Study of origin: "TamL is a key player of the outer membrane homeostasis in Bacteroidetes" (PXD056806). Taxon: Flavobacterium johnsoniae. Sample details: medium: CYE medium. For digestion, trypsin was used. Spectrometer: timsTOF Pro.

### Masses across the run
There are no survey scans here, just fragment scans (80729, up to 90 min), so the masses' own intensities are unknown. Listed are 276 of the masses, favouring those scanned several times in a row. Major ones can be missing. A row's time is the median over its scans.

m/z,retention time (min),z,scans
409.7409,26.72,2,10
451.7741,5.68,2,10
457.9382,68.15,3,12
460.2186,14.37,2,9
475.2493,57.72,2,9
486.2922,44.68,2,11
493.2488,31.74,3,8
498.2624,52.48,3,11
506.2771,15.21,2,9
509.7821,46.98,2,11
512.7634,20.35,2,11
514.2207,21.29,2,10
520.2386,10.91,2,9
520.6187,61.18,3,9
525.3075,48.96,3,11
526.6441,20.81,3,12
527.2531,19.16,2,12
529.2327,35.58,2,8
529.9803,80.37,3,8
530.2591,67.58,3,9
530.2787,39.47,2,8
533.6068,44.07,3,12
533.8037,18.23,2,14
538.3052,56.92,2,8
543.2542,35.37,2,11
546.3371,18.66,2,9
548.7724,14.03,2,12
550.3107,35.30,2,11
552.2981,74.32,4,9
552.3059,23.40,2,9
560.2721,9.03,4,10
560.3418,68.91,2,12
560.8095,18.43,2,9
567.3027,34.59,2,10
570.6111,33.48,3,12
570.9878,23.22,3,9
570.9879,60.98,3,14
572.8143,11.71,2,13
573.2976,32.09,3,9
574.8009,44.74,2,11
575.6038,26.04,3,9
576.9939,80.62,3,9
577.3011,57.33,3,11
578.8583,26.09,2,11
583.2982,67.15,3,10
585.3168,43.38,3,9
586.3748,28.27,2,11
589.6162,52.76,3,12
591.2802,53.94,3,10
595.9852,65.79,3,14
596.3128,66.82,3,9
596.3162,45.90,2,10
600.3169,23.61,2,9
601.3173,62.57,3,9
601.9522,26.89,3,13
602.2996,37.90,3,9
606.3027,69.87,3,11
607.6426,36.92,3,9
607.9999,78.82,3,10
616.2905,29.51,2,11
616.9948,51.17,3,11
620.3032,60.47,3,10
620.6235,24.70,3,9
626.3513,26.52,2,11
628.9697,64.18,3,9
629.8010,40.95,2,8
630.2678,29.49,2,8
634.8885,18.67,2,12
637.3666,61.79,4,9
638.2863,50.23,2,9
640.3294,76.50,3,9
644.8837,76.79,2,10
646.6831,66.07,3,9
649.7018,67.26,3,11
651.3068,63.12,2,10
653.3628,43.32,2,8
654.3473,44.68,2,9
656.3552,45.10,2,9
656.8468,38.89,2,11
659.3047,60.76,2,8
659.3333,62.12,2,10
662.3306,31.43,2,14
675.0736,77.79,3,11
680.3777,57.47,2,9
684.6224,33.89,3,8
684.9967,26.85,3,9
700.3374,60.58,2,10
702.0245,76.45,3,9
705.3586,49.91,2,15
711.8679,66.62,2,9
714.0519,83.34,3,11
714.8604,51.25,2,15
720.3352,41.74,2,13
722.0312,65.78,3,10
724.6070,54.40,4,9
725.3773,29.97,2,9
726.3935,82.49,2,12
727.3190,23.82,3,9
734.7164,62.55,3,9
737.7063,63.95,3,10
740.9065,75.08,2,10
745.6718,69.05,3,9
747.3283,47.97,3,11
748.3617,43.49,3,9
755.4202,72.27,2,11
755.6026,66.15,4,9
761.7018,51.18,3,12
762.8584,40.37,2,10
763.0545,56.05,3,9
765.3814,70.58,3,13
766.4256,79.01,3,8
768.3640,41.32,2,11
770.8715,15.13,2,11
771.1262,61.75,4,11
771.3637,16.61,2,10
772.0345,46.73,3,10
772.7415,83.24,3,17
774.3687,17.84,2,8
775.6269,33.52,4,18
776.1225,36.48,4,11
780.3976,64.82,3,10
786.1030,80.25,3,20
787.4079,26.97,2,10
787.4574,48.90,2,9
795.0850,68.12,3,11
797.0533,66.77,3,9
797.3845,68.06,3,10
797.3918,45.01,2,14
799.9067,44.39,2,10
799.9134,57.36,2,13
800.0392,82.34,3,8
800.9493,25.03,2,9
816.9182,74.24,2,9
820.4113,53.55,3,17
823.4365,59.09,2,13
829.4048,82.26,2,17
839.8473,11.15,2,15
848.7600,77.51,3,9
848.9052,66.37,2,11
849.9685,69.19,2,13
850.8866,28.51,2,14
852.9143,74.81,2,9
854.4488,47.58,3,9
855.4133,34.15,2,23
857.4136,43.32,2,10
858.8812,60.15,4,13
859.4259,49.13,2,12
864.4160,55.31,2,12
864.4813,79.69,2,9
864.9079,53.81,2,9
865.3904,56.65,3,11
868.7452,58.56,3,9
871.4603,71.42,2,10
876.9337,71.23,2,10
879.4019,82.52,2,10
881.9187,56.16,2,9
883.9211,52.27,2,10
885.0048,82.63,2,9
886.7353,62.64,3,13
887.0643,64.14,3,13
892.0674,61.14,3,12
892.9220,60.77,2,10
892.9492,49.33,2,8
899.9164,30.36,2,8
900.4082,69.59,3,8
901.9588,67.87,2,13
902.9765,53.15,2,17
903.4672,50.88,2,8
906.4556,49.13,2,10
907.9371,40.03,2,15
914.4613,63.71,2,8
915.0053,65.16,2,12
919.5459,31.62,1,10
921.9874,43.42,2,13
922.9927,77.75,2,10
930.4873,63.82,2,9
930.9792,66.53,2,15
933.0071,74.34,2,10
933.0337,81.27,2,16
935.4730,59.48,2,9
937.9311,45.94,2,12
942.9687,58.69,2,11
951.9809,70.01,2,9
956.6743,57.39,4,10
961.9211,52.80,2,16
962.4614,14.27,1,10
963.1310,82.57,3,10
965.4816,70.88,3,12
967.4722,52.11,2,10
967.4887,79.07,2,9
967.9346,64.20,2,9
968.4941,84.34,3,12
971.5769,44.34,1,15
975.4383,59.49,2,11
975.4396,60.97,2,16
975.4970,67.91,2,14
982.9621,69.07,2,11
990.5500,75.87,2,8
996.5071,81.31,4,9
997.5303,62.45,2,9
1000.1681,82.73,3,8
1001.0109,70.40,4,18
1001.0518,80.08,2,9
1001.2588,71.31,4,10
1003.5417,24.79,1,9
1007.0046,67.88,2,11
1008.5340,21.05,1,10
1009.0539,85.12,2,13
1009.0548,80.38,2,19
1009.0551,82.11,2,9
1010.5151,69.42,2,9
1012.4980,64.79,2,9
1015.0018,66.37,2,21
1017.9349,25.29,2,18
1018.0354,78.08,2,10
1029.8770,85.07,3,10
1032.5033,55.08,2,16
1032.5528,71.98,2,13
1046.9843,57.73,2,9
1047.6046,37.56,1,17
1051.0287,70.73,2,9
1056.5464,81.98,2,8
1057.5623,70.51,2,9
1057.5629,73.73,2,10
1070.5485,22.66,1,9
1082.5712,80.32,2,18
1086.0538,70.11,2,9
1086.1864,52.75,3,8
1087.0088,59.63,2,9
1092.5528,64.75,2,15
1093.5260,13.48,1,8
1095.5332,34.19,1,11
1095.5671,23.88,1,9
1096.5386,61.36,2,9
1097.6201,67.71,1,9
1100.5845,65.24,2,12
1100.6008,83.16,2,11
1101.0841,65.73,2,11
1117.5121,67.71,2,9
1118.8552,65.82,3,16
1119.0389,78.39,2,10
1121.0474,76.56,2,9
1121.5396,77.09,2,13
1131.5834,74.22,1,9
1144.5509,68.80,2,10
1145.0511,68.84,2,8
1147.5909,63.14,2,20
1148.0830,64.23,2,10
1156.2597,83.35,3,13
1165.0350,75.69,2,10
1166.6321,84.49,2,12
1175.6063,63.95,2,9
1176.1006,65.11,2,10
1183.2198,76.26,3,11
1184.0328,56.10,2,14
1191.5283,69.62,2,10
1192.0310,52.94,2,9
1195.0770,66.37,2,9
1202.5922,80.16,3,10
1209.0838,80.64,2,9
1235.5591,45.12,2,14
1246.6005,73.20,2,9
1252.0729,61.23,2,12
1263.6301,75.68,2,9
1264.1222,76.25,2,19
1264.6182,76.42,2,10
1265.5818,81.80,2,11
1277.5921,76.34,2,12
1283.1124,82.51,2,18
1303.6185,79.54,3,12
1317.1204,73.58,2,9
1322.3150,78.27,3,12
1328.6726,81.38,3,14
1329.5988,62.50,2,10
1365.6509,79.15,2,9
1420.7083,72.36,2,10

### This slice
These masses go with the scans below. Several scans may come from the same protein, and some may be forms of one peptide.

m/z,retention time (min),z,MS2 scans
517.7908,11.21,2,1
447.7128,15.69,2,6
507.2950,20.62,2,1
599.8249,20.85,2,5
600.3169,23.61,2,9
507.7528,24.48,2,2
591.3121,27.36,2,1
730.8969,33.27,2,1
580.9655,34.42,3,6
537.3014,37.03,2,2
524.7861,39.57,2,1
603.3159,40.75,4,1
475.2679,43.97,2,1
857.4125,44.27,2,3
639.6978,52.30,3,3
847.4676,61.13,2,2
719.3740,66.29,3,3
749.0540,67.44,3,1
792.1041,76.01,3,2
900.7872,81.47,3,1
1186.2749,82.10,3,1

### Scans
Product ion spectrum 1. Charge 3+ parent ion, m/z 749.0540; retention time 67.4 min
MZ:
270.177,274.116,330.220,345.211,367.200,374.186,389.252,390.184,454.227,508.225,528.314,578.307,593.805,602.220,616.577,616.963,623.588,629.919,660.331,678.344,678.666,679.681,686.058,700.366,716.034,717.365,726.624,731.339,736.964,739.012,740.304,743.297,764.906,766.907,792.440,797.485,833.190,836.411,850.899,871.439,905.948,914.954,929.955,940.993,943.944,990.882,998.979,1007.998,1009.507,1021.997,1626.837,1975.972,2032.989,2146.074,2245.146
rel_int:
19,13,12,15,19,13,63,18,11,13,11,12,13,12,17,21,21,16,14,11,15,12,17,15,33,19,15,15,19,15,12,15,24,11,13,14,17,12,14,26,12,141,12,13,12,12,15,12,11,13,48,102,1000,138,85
Possible identities:
- VIGFSDVTVLHNHLNTMGYK (0.90)
Protein: Muramoyltetrapeptide carboxypeptidase (SAMN05444388_101733, A0A1M5H888)
Assignments: {"2032.989": "y18", "914.954": "y16^2", "2146.074": "y19", "1975.972": "y17", "2245.146": "parent", "1626.837": "y14", "716.034": "y19^3", "871.439": "y15^2", "367.200": "y3", "700.366": "b7-18", "1007.998": "y18-18^2", "905.948": "y16-18^2", "766.907": "b14^2"}

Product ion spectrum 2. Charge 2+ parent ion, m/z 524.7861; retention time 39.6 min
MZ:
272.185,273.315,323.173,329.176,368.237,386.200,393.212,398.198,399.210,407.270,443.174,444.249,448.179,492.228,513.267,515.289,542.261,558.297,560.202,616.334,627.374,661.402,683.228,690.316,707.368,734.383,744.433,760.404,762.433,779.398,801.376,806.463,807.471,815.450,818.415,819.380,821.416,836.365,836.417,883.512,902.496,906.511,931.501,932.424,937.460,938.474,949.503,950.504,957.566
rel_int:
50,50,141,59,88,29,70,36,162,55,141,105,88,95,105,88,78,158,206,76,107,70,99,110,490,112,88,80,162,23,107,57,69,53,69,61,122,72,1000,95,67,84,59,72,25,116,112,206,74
Possible identities:
- VLENGEFIK (0.99)
Protein: Regulatory protein, Fis family (SAMN05444388_10148, A0A1M5FQ55)
Assignments: {"836.417": "y7", "707.368": "y6", "949.503": "y8", "513.267": "b5", "818.415": "y7-18", "931.501": "y8-18", "407.270": "y3"}

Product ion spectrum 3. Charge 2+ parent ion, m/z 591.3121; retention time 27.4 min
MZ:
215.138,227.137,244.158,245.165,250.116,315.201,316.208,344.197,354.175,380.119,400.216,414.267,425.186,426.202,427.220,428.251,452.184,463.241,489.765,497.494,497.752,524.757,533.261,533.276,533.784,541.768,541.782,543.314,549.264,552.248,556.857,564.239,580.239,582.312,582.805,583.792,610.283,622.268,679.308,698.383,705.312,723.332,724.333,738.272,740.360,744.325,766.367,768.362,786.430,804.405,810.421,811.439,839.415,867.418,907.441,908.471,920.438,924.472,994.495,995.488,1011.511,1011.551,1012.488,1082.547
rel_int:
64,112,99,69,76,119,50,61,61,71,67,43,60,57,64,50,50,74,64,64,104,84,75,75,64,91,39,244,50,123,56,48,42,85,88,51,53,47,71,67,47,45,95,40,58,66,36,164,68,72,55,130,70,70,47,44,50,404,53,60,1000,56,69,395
Possible identities:
- VASNN[-17.0265]GIEVAPK (0.65)
- VASN[-17.0265]NGIEVAPK (0.10)
- something unlisted (0.25)
Protein: Quinol:cytochrome c oxidoreductase pentaheme cytochrome subunit (SAMN05444388_101281, A0A1M6RBX4), if the peptide is right
Assignments for the leading candidate: {"1011.511": "y10", "924.472": "y9", "1082.547": "y11", "543.314": "y5", "768.362": "b8", "315.201": "y3", "227.137": "y2-17", "497.752": "y10-17^2", "582.805": "parent-17^2", "582.312": "parent-18^2", "533.261": "y11-17^2", "867.418": "b9", "354.175": "b4-18", "740.360": "a8", "810.421": "y8", "994.495": "y10-17", "452.184": "b5-17", "920.438": "b10-18", "907.441": "y9-17", "414.267": "y4", "541.782": "y11^2"}

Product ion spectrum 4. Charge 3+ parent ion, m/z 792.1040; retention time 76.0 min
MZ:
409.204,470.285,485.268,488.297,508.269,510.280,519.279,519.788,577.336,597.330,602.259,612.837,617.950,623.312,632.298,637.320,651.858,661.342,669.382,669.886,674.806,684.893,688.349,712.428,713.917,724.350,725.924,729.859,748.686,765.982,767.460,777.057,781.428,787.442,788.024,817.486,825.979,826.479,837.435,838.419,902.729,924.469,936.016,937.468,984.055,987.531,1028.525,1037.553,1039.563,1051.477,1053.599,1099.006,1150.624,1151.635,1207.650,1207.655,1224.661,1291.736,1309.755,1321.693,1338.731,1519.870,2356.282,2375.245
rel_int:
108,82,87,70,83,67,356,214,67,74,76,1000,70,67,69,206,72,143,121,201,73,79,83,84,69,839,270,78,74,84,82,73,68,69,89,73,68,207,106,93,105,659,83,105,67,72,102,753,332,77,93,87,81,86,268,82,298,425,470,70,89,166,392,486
Possible identities:
- SSLIRPATINNGILSLSEVDFK (0.99)
Protein: ATPase/kinase involved in NAD metabolism-like protein (Fjoh_1586, A5FJJ4)
Assignments: {"612.837": "b12^2", "724.350": "y6", "1037.553": "y9", "924.469": "y8", "519.279": "y9^2", "1224.661": "b12", "725.924": "b14^2", "1207.650": "b12-17", "826.479": "b8", "637.320": "y5", "1519.870": "b15-18", "661.342": "y12^2", "669.382": "b13^2", "409.204": "y3", "837.435": "y7", "1053.599": "b10", "1151.635": "y10+i", "508.269": "y4", "470.285": "b9^2", "1207.655": "y11", "1150.624": "y10", "987.531": "y18^2", "1321.693": "y12", "825.979": "b16^2", "510.280": "y9-18^2"}

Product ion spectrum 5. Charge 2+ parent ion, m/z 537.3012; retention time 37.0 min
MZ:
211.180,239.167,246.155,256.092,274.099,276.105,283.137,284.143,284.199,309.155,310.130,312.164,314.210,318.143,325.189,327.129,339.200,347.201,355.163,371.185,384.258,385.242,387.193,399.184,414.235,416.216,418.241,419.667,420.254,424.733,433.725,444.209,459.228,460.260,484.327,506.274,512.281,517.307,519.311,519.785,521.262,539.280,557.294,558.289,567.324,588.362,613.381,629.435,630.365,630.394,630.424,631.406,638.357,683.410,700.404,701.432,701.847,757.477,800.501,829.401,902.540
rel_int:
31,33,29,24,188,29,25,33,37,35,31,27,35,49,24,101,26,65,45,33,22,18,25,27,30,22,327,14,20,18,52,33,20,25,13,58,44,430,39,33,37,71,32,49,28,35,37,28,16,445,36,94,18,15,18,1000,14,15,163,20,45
Possible identities:
- GDTVALVATAR (0.99)
Protein: Muramoyltetrapeptide carboxypeptidase (SAMN05444388_101733, A0A1M5H888)
Assignments: {"701.432": "y7", "630.394": "y6", "517.307": "y5", "418.241": "y4", "274.099": "b3", "800.501": "y8", "539.280": "b6-18", "347.201": "y3", "355.163": "b4-18", "284.199": "internal VAL", "444.209": "b5", "557.294": "b6", "246.155": "y2", "256.092": "b3-18", "416.216": "a5", "385.242": "internal TVAL", "638.357": "b7-18", "683.410": "y7-18"}

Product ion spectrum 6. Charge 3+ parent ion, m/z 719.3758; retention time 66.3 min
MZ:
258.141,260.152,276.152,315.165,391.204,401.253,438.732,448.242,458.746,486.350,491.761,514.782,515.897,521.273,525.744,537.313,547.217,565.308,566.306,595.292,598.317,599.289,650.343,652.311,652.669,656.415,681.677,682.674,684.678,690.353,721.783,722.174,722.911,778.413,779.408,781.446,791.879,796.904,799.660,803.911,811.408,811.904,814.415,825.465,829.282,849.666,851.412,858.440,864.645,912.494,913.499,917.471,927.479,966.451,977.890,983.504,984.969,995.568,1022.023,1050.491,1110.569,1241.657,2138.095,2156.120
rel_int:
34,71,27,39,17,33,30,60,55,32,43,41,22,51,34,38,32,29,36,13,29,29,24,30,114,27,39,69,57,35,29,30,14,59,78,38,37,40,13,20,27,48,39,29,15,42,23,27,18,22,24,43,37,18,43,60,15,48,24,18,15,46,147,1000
Possible identities:
- ISNLHFTVSEIHQNLFEK (0.90)
Protein: ATPase/kinase involved in NAD metabolism-like protein (Fjoh_1586, A5FJJ4)
Assignments: {"2156.120": "parent", "652.669": "y16^3", "448.242": "b8-17^2", "778.413": "y6", "1241.657": "b11", "491.761": "b9-17^2", "514.782": "y8^2", "315.165": "b3", "681.677": "y17^3", "537.313": "a5", "258.141": "y2-18", "565.308": "b5", "276.152": "y2", "858.440": "b15-18^2", "650.343": "y5", "913.499": "b8+i", "1022.023": "y17^2", "912.494": "b8", "1110.569": "b10-18"}

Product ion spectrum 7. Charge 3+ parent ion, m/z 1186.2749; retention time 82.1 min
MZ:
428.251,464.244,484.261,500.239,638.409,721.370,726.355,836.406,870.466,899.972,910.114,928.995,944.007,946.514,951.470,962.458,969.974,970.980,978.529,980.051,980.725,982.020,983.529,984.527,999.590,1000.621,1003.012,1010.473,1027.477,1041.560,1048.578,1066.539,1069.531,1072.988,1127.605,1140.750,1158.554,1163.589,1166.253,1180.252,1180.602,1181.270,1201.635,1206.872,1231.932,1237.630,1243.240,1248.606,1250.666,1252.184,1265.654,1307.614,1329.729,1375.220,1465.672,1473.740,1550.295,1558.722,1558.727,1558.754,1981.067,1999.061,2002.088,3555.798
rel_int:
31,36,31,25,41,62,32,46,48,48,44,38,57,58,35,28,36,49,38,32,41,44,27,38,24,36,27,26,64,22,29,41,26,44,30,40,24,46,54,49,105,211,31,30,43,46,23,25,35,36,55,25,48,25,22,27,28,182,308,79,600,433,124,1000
Possible identities:
- KDLLQNNTTDITTVINTIPGVFMQSSNFTTSR (0.60)
- something unlisted (0.40)
Protein: TonB-dependent receptor (Fjoh_0423, A5FMW0), if the peptide is right
Assignments: {"1981.067": "b18-18", "1999.061": "b18", "1558.727": "y14", "1027.477": "y9", "1265.654": "b23^2", "1180.252": "parent-18^3", "836.406": "y15^2", "464.244": "y4", "428.251": "internal TVIN", "1473.740": "b27^2"}

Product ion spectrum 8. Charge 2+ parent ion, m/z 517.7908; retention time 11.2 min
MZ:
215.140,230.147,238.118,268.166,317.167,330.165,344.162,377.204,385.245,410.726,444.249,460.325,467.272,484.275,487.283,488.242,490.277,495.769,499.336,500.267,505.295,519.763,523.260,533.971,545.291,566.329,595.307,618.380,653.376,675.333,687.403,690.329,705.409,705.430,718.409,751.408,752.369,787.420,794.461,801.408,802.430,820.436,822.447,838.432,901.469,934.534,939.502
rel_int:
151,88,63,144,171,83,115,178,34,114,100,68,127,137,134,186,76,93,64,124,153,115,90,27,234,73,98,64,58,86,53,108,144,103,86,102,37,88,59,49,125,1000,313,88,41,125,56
Possible identities:
- TIDSLKTEK (0.99)
Protein: TonB-dependent receptor (Fjoh_0423, A5FMW0)
Assignments: {"820.436": "y7", "377.204": "y3", "505.295": "y4", "215.140": "b2", "705.409": "y6", "487.283": "y4-18", "467.272": "y8^2", "802.430": "y7-18", "410.726": "y7^2", "330.165": "b3", "618.380": "y5", "687.403": "y6-18"}

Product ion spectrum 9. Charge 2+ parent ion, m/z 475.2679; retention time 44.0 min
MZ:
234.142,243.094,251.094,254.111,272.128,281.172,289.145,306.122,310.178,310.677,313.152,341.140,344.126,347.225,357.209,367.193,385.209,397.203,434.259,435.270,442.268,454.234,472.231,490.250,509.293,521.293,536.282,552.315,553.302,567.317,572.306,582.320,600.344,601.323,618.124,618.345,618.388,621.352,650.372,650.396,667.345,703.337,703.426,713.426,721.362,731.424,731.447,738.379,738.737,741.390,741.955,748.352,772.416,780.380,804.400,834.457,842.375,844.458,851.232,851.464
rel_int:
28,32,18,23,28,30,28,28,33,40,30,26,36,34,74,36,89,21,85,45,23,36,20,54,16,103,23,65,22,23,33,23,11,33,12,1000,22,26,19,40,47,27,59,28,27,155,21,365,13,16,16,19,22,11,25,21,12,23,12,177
Possible identities:
- AFIPSSISK (0.90)
Protein: TonB-dependent receptor (Fjoh_0423, A5FMW0)
Assignments: {"618.345": "y6", "731.424": "y7", "521.293": "y5", "385.209": "internal IPSS", "434.259": "y4", "357.209": "y7-18^2", "347.225": "y3", "601.323": "y6-17", "234.142": "y2", "713.426": "y7-18", "600.344": "y6-18"}

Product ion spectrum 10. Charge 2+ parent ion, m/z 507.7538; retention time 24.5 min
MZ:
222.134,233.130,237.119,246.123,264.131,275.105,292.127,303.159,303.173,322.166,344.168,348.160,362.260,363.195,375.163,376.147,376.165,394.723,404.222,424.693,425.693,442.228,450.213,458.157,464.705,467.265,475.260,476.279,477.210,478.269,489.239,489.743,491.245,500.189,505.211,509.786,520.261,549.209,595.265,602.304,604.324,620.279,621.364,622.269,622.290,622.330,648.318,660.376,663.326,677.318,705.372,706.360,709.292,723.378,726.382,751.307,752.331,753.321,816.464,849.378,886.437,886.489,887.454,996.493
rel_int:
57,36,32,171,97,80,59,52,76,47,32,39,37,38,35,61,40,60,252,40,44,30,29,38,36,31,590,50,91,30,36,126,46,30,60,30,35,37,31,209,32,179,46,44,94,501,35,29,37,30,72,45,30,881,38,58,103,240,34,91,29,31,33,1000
Possible identities:
- QYTFATGAR (0.99)
Protein: TonB-dependent receptor (Fjoh_0423, A5FMW0)
Assignments: {"723.378": "y7", "475.260": "y5", "622.330": "y6", "404.222": "y4", "752.331": "b7-17", "264.131": "a2", "275.105": "b2-17", "303.173": "y3", "705.372": "y7-18", "376.147": "b3-17", "292.127": "b2", "375.163": "b3-18", "604.324": "y6-18", "886.437": "y8"}

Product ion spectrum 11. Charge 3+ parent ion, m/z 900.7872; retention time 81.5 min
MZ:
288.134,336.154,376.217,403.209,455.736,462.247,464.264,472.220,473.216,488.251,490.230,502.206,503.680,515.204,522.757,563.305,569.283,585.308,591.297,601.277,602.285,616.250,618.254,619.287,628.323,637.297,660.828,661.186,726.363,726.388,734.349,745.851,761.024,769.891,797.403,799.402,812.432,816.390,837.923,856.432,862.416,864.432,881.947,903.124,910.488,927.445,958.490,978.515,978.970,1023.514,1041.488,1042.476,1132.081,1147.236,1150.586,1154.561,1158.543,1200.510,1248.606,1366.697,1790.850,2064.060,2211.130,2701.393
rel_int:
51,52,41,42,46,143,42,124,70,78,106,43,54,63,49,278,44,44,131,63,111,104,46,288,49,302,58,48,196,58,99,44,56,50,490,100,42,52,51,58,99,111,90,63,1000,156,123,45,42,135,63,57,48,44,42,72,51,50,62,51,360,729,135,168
Possible identities:
- AVMTSFPQLSTGDIDNIIAYTSEVK (0.90)
Protein: Quinol:cytochrome c oxidoreductase pentaheme cytochrome subunit (SAMN05444388_101281, A0A1M6RBX4)
Assignments: {"910.488": "y8", "2064.060": "y19", "797.403": "y7", "1790.850": "b17", "637.297": "b6", "619.287": "b6-18", "563.305": "y5", "726.363": "y6", "462.247": "y4", "1023.514": "y19-18^2", "2211.130": "y20", "472.220": "b5-18", "490.230": "b5", "734.349": "b7", "862.416": "b8", "336.154": "internal TSF"}

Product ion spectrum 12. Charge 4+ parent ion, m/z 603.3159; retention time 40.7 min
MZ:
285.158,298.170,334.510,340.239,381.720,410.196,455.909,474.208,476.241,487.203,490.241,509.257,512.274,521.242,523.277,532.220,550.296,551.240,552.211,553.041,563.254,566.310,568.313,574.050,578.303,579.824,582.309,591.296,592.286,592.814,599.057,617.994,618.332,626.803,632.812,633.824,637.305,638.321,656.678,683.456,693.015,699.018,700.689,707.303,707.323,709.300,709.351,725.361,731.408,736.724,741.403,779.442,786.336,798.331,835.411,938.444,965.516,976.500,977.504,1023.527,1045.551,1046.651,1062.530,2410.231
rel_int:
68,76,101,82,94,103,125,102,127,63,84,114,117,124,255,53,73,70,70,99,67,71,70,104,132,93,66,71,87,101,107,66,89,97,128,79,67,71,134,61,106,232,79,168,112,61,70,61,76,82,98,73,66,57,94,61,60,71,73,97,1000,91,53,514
Possible identities:
- TTIENEKDLHAIPIKGENMTR (0.90)
Protein: LysR family transcriptional regulator, cyn operon transcriptional activator (SAMN05444388_1227, A0A1M7ED49)
Assignments: {"1045.551": "y9", "523.277": "y9^2", "699.018": "y18^3", "455.909": "b12^3", "521.242": "y4", "707.323": "y6", "599.057": "parent-17^4", "626.803": "b11^2", "835.411": "y7", "579.824": "y10^2", "618.332": "y16^3+i", "736.724": "y19^3", "298.170": "b3-18", "731.408": "y13-18^2", "591.296": "b10^2", "617.994": "y16^3"}

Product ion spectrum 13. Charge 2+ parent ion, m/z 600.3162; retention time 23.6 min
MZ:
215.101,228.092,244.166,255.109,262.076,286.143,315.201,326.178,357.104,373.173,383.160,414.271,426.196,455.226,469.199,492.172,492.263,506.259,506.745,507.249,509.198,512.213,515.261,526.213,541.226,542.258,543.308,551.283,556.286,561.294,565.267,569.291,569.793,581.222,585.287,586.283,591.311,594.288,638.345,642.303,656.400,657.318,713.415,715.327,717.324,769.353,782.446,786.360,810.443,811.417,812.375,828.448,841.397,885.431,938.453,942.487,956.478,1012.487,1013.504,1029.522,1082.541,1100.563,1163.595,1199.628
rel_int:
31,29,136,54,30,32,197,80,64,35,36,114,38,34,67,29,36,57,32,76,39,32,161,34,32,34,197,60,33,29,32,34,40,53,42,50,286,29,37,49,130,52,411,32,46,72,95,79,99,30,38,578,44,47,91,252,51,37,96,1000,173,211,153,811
Possible identities:
- VASNN[+0.9840]GIEVAPK (0.99)
Protein: Quinol:cytochrome c oxidoreductase pentaheme cytochrome subunit (SAMN05444388_101281, A0A1M6RBX4)
Assignments: {"1029.522": "y10", "1199.628": "parent", "828.448": "y8", "713.415": "y7", "591.311": "parent-18^2", "942.487": "y9", "1100.563": "y11", "315.201": "y3", "543.308": "y5", "1082.541": "y11-18", "515.261": "y10^2", "244.166": "y2", "656.400": "y6", "414.271": "y4", "810.443": "y8-18", "938.453": "b10-18", "786.360": "b8", "469.199": "b5-18", "506.259": "y10-18^2", "657.318": "b7", "956.478": "b10", "885.431": "b9", "1012.487": "y10-17", "506.745": "y10-17^2", "811.417": "y8-17"}

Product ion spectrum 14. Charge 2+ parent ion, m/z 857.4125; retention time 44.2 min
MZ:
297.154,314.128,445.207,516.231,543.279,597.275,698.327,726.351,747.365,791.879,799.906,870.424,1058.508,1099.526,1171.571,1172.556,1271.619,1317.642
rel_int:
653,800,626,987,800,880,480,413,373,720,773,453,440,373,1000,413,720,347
Possible identities:
- NISEVAETTATAEYSK (0.90)
Protein: Quinol:cytochrome c oxidoreductase pentaheme cytochrome subunit (SAMN05444388_101281, A0A1M6RBX4)
Assignments: {"1171.571": "y11", "543.279": "b5", "791.879": "y15-17^2", "297.154": "b3-18", "698.327": "y6", "870.424": "y8", "1099.526": "b11-18", "1317.642": "b13"}

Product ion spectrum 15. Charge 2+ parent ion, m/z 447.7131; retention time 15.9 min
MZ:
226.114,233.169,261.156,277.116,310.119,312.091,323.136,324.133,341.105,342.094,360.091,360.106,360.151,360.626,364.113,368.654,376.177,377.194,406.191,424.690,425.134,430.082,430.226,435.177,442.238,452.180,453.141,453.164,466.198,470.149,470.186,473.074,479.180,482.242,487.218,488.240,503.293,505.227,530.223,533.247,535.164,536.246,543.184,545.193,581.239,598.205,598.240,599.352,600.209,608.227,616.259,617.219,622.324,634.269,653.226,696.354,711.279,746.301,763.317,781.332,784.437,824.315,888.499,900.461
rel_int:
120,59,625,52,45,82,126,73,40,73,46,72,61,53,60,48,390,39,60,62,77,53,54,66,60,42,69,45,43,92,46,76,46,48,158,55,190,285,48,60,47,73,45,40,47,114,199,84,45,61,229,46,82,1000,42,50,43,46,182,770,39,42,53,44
Possible identities:
- LFEEN[+0.9840]NK (0.55)
- LFEENN[+0.9840]K (0.40)
Protein: Quinol:cytochrome c oxidoreductase pentaheme cytochrome subunit (SAMN05444388_101281, A0A1M6RBX4)
Assignments for the leading candidate: {"634.269": "b5", "781.332": "y6", "261.156": "b2", "376.177": "y3", "505.227": "y4", "616.259": "b5-18", "763.317": "y6-18", "487.218": "y4-18", "233.169": "a2", "277.116": "internal FE"}

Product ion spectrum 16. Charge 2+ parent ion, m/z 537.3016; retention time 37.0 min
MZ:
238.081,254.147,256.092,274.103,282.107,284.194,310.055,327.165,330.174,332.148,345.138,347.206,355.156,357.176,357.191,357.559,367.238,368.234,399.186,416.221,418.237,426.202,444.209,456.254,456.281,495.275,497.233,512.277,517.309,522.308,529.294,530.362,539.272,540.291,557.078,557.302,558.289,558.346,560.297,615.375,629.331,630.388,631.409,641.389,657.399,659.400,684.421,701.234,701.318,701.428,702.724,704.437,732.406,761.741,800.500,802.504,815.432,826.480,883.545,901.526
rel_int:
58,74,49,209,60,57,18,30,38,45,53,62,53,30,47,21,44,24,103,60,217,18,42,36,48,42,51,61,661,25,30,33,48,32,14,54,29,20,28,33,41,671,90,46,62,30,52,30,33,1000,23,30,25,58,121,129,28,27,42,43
Same precursor as scan 5 and at about the same time. The peaks in common include that scan's b5, b6, y3, y4, y5, y6, y7 and y8.
Possible identities:
- GDTVALVATAR (0.99)
Protein: Muramoyltetrapeptide carboxypeptidase (SAMN05444388_101733, A0A1M5H888)
Assignments: {"701.428": "y7", "630.388": "y6", "517.309": "y5", "418.237": "y4", "274.103": "b3", "800.500": "y8", "347.206": "y3", "557.302": "b6", "355.156": "b4-18", "256.092": "b3-18", "539.272": "b6-18", "444.209": "b5", "883.545": "y9-18", "330.174": "y3-17", "529.294": "a6", "426.202": "b5-18"}

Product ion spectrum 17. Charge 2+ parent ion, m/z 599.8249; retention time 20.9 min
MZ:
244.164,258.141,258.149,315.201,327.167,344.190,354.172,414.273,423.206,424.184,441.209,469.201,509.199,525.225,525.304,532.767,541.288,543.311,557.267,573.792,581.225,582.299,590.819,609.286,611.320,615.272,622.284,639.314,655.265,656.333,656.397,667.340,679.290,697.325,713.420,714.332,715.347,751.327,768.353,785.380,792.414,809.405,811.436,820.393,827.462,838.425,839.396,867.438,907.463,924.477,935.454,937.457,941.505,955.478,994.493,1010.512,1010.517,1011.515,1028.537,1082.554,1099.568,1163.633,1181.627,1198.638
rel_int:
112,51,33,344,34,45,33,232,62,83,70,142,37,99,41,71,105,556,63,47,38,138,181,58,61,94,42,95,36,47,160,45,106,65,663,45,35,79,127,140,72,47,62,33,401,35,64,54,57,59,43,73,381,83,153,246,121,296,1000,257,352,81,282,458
Relative to scan 13, the neutral mass is about 0.98 Da lighter. Shared peaks include that scan's y2, y3, y4, y5, y6 and y7. Shifted by that mass: scan 13's b7 to 656.333, b8 to 785.380, b10 to 955.478, y8 to 827.462, y9 to 941.505.
Possible identities:
- VASNNGIEVAPK (0.99)
Protein: Quinol:cytochrome c oxidoreductase pentaheme cytochrome subunit (SAMN05444388_101281, A0A1M6RBX4)
Assignments: {"1028.537": "y10", "713.420": "y7", "543.311": "y5", "1198.638": "parent", "827.462": "y8", "941.505": "y9", "1099.568": "y11", "315.201": "y3", "1011.515": "y10-17", "1082.554": "y11-17", "414.273": "y4", "590.819": "parent-18^2", "656.397": "y6", "469.201": "b5-17", "785.380": "b8", "768.353": "b8-17", "1010.517": "y10-18", "244.164": "y2", "541.288": "y11-18^2", "639.314": "b7-17", "955.478": "b10", "937.457": "b10-18", "924.477": "y9-17", "867.438": "b9-17", "656.333": "b7", "525.304": "y5-18", "354.172": "b4-18", "258.149": "b3"}

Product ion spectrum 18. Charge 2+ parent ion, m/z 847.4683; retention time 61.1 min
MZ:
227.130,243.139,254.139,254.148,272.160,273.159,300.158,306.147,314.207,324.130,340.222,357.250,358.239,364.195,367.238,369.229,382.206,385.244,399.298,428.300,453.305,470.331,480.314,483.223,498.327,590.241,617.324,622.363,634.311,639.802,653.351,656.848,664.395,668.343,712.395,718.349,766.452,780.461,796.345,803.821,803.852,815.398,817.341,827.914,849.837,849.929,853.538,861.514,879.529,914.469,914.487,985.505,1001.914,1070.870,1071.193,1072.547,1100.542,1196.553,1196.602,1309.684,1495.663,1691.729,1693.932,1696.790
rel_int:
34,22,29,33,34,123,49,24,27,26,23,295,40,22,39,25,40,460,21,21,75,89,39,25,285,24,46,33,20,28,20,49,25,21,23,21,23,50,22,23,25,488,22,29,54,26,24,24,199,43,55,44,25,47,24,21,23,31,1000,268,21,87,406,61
Possible identities:
- ASLILPNAVPTGNSSPR (0.90)
Protein: TonB-dependent receptor (Fjoh_0423, A5FMW0)
Assignments: {"1196.602": "y12", "815.398": "y8", "385.244": "b4", "357.250": "a4", "498.327": "b5", "1309.684": "y13", "879.529": "b9", "470.331": "a5", "780.461": "b8", "985.505": "y10", "914.469": "y9", "382.206": "internal PNAV", "480.314": "b5-18", "272.160": "b3", "254.148": "b3-18", "314.207": "internal SLI", "861.514": "b9-18", "718.349": "y7"}

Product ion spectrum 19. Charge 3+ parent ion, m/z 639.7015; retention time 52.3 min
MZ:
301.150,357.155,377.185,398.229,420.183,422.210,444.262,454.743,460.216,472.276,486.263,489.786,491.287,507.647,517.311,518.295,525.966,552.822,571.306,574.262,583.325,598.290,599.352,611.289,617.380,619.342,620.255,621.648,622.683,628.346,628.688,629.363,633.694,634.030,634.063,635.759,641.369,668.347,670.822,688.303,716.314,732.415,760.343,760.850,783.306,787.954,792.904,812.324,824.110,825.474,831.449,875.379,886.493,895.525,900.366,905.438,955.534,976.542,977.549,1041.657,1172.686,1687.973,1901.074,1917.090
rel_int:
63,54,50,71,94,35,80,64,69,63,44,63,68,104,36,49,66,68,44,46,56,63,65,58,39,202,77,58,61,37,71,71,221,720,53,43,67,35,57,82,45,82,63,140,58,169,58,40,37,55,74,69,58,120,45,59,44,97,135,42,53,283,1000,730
Possible identities:
- QTLIDNKKPFITLSGNK (0.99)
Protein: ATPase/kinase involved in NAD metabolism-like protein (Fjoh_1586, A5FJJ4)
Assignments: {"634.030": "parent-17^3", "1687.973": "y15", "633.694": "parent-18^3", "619.342": "y6", "787.954": "y14^2", "976.542": "y9", "732.415": "y7", "398.229": "b7-18^2", "552.822": "y10^2", "641.369": "b11-17^2", "301.150": "y3-17", "886.493": "y16-17^2", "518.295": "y5", "486.263": "internal DNKK", "571.306": "b5"}

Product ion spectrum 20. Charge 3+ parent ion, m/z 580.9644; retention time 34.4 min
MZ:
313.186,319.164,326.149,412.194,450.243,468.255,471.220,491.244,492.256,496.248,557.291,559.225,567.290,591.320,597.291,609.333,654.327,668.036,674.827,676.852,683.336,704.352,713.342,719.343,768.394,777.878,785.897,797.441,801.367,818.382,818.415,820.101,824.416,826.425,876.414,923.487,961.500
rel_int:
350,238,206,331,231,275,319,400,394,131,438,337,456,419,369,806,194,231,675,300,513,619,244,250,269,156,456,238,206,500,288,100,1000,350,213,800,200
Possible identities:
- GLTSHISAGVNNVTNEK (0.90)
Protein: TonB-dependent receptor (Fjoh_0423, A5FMW0)
Assignments: {"824.416": "b9", "609.333": "b6", "923.487": "b10", "704.352": "y6", "683.336": "y13-17^2", "818.382": "y7", "567.290": "b12-18^2", "785.897": "y15^2", "591.320": "b6-18", "491.244": "y4", "468.255": "a5", "801.367": "y7-17", "496.248": "b5"}

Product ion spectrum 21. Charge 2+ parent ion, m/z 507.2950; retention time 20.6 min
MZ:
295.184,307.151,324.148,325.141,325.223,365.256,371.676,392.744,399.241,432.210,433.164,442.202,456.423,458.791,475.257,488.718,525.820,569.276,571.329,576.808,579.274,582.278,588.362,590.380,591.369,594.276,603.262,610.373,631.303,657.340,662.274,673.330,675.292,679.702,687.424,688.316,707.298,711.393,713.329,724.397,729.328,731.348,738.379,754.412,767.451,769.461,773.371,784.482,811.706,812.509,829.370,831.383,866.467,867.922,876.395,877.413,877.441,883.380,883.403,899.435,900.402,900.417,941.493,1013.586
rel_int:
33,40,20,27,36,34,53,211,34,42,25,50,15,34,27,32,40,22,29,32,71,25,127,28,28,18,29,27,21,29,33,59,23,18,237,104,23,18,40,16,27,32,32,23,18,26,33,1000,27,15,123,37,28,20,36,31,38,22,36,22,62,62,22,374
Possible identities:
- TQPVKWVR (0.75)
- something unlisted (0.25)
Protein: Quinol:cytochrome c oxidoreductase pentaheme cytochrome subunit (SAMN05444388_101281, A0A1M6RBX4), if the peptide is right
Assignments: {"784.482": "y6", "1013.586": "parent", "687.424": "y5", "392.744": "y6^2", "588.362": "y4", "325.223": "internal PVK", "571.329": "y4-17", "610.373": "internal PVKWV", "767.451": "y6-17"}

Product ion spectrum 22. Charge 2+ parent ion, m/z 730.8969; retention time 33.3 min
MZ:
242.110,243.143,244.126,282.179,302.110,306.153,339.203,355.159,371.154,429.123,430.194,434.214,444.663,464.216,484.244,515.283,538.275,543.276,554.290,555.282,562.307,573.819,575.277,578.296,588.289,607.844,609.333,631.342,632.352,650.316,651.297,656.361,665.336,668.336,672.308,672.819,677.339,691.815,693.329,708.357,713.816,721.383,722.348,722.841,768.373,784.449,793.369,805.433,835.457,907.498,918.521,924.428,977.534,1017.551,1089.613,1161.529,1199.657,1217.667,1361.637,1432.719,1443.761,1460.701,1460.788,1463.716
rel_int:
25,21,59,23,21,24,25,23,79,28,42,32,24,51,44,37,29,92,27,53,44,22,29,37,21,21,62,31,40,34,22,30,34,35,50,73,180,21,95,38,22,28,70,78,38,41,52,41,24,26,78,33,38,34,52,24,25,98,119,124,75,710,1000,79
Possible identities:
- TVNDLLKPAHQPQ (0.99)
Protein: ATPase/kinase involved in NAD metabolism-like protein (Fjoh_1586, A5FJJ4)
Assignments: {"1460.788": "parent", "677.339": "y6", "1217.667": "b11", "543.276": "b5", "918.521": "y8", "609.333": "b11^2", "244.126": "y2", "1089.613": "b10", "430.194": "b4", "784.449": "b7", "805.433": "y7", "515.283": "a5", "656.361": "b6", "1199.657": "b11-18", "355.159": "y3-17", "573.819": "y10^2"}

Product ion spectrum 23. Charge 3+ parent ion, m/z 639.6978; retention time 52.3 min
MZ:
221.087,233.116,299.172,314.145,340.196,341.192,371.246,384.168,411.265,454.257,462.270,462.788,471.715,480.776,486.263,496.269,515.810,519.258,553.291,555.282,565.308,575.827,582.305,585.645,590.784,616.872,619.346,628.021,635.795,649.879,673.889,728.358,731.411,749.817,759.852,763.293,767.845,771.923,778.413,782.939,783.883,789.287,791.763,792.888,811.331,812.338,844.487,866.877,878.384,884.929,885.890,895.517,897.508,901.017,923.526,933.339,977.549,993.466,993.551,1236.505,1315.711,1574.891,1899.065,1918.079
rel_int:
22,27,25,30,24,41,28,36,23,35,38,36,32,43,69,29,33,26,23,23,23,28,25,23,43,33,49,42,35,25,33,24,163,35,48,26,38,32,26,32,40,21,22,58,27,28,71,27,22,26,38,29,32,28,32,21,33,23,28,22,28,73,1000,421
Possible identities:
- QTLIDNKKPFITLSGNK (0.90)
Protein: ATPase/kinase involved in NAD metabolism-like protein (Fjoh_1586, A5FJJ4)
Assignments: {"731.411": "y13^2", "1574.891": "y14", "844.487": "y15^2", "619.346": "y6", "462.270": "b8-18^2", "673.889": "y12^2", "616.872": "y11^2", "923.526": "b8-18", "649.879": "b11^2", "553.291": "b5-18"}

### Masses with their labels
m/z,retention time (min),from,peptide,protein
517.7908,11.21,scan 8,TIDSLKTEK,TonB-dependent receptor (A5FMW0)
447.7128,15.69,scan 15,LFEEN[+0.9840]NK (site uncertain),Quinol:cytochrome c oxidoreductase pentaheme cytochrome subunit (A0A1M6RBX4)
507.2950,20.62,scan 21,TQPVKWVR (uncertain),"Quinol:cytochrome c oxidoreductase pentaheme cytochrome subunit (A0A1M6RBX4), if the peptide is right"
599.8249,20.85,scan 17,VASNNGIEVAPK,Quinol:cytochrome c oxidoreductase pentaheme cytochrome subunit (A0A1M6RBX4)
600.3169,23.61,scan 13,VASNN[+0.9840]GIEVAPK,Quinol:cytochrome c oxidoreductase pentaheme cytochrome subunit (A0A1M6RBX4)
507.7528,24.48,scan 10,QYTFATGAR,TonB-dependent receptor (A5FMW0)
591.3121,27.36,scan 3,VASNN[-17.0265]GIEVAPK (uncertain),"Quinol:cytochrome c oxidoreductase pentaheme cytochrome subunit (A0A1M6RBX4), if the peptide is right"
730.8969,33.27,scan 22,TVNDLLKPAHQPQ,ATPase/kinase involved in NAD metabolism-like protein (A5FJJ4)
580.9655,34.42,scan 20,GLTSHISAGVNNVTNEK,TonB-dependent receptor (A5FMW0)
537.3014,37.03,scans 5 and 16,GDTVALVATAR,Muramoyltetrapeptide carboxypeptidase (A0A1M5H888)
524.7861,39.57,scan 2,VLENGEFIK,"Regulatory protein, Fis family (A0A1M5FQ55)"
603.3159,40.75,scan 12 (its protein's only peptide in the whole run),TTIENEKDLHAIPIKGENMTR,"LysR family transcriptional regulator, cyn operon transcriptional activator (A0A1M7ED49) (rests on one peptide)"
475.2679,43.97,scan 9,AFIPSSISK,TonB-dependent receptor (A5FMW0)
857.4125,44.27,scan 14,NISEVAETTATAEYSK,Quinol:cytochrome c oxidoreductase pentaheme cytochrome subunit (A0A1M6RBX4)
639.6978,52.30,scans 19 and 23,QTLIDNKKPFITLSGNK,ATPase/kinase involved in NAD metabolism-like protein (A5FJJ4)
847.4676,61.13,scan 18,ASLILPNAVPTGNSSPR,TonB-dependent receptor (A5FMW0)
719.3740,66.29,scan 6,ISNLHFTVSEIHQNLFEK,ATPase/kinase involved in NAD metabolism-like protein (A5FJJ4)
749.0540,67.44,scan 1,VIGFSDVTVLHNHLNTMGYK,Muramoyltetrapeptide carboxypeptidase (A0A1M5H888)
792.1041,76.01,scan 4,SSLIRPATINNGILSLSEVDFK,ATPase/kinase involved in NAD metabolism-like protein (A5FJJ4)
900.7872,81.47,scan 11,AVMTSFPQLSTGDIDNIIAYTSEVK,Quinol:cytochrome c oxidoreductase pentaheme cytochrome subunit (A0A1M6RBX4)
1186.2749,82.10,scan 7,KDLLQNNTTDITTVINTIPGVFMQSSNFTTSR (uncertain),"TonB-dependent receptor (A5FMW0), if the peptide is right"

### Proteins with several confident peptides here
- Scans 1, 5 and 16: 2 peptides of Muramoyltetrapeptide carboxypeptidase (SAMN05444388_101733, A0A1M5H888). These scans cover residues 45-55 and 140-159 of its 334 residues.
- Scans 4, 6, 19, 22 and 23: 4 peptides of ATPase/kinase involved in NAD metabolism-like protein (Fjoh_1586, A5FJJ4). These scans cover residues 153-169, 223-244, 390-407 and 692-704 of its 704 residues.
- Scans 8, 9, 10, 18 and 20: 5 peptides of TonB-dependent receptor (Fjoh_0423, A5FMW0). These scans cover residues 28-36, 249-257, 321-329, 642-658 and 660-676 of its 696 residues. Scan 7 may belong here too.
- Scans 11, 13, 14, 15 and 17: 4 peptides of Quinol:cytochrome c oxidoreductase pentaheme cytochrome subunit (SAMN05444388_101281, A0A1M6RBX4). These scans cover residues 112-143, 196-207 and 300-315 of its 444 residues. Scans 3 and 21 may belong here too.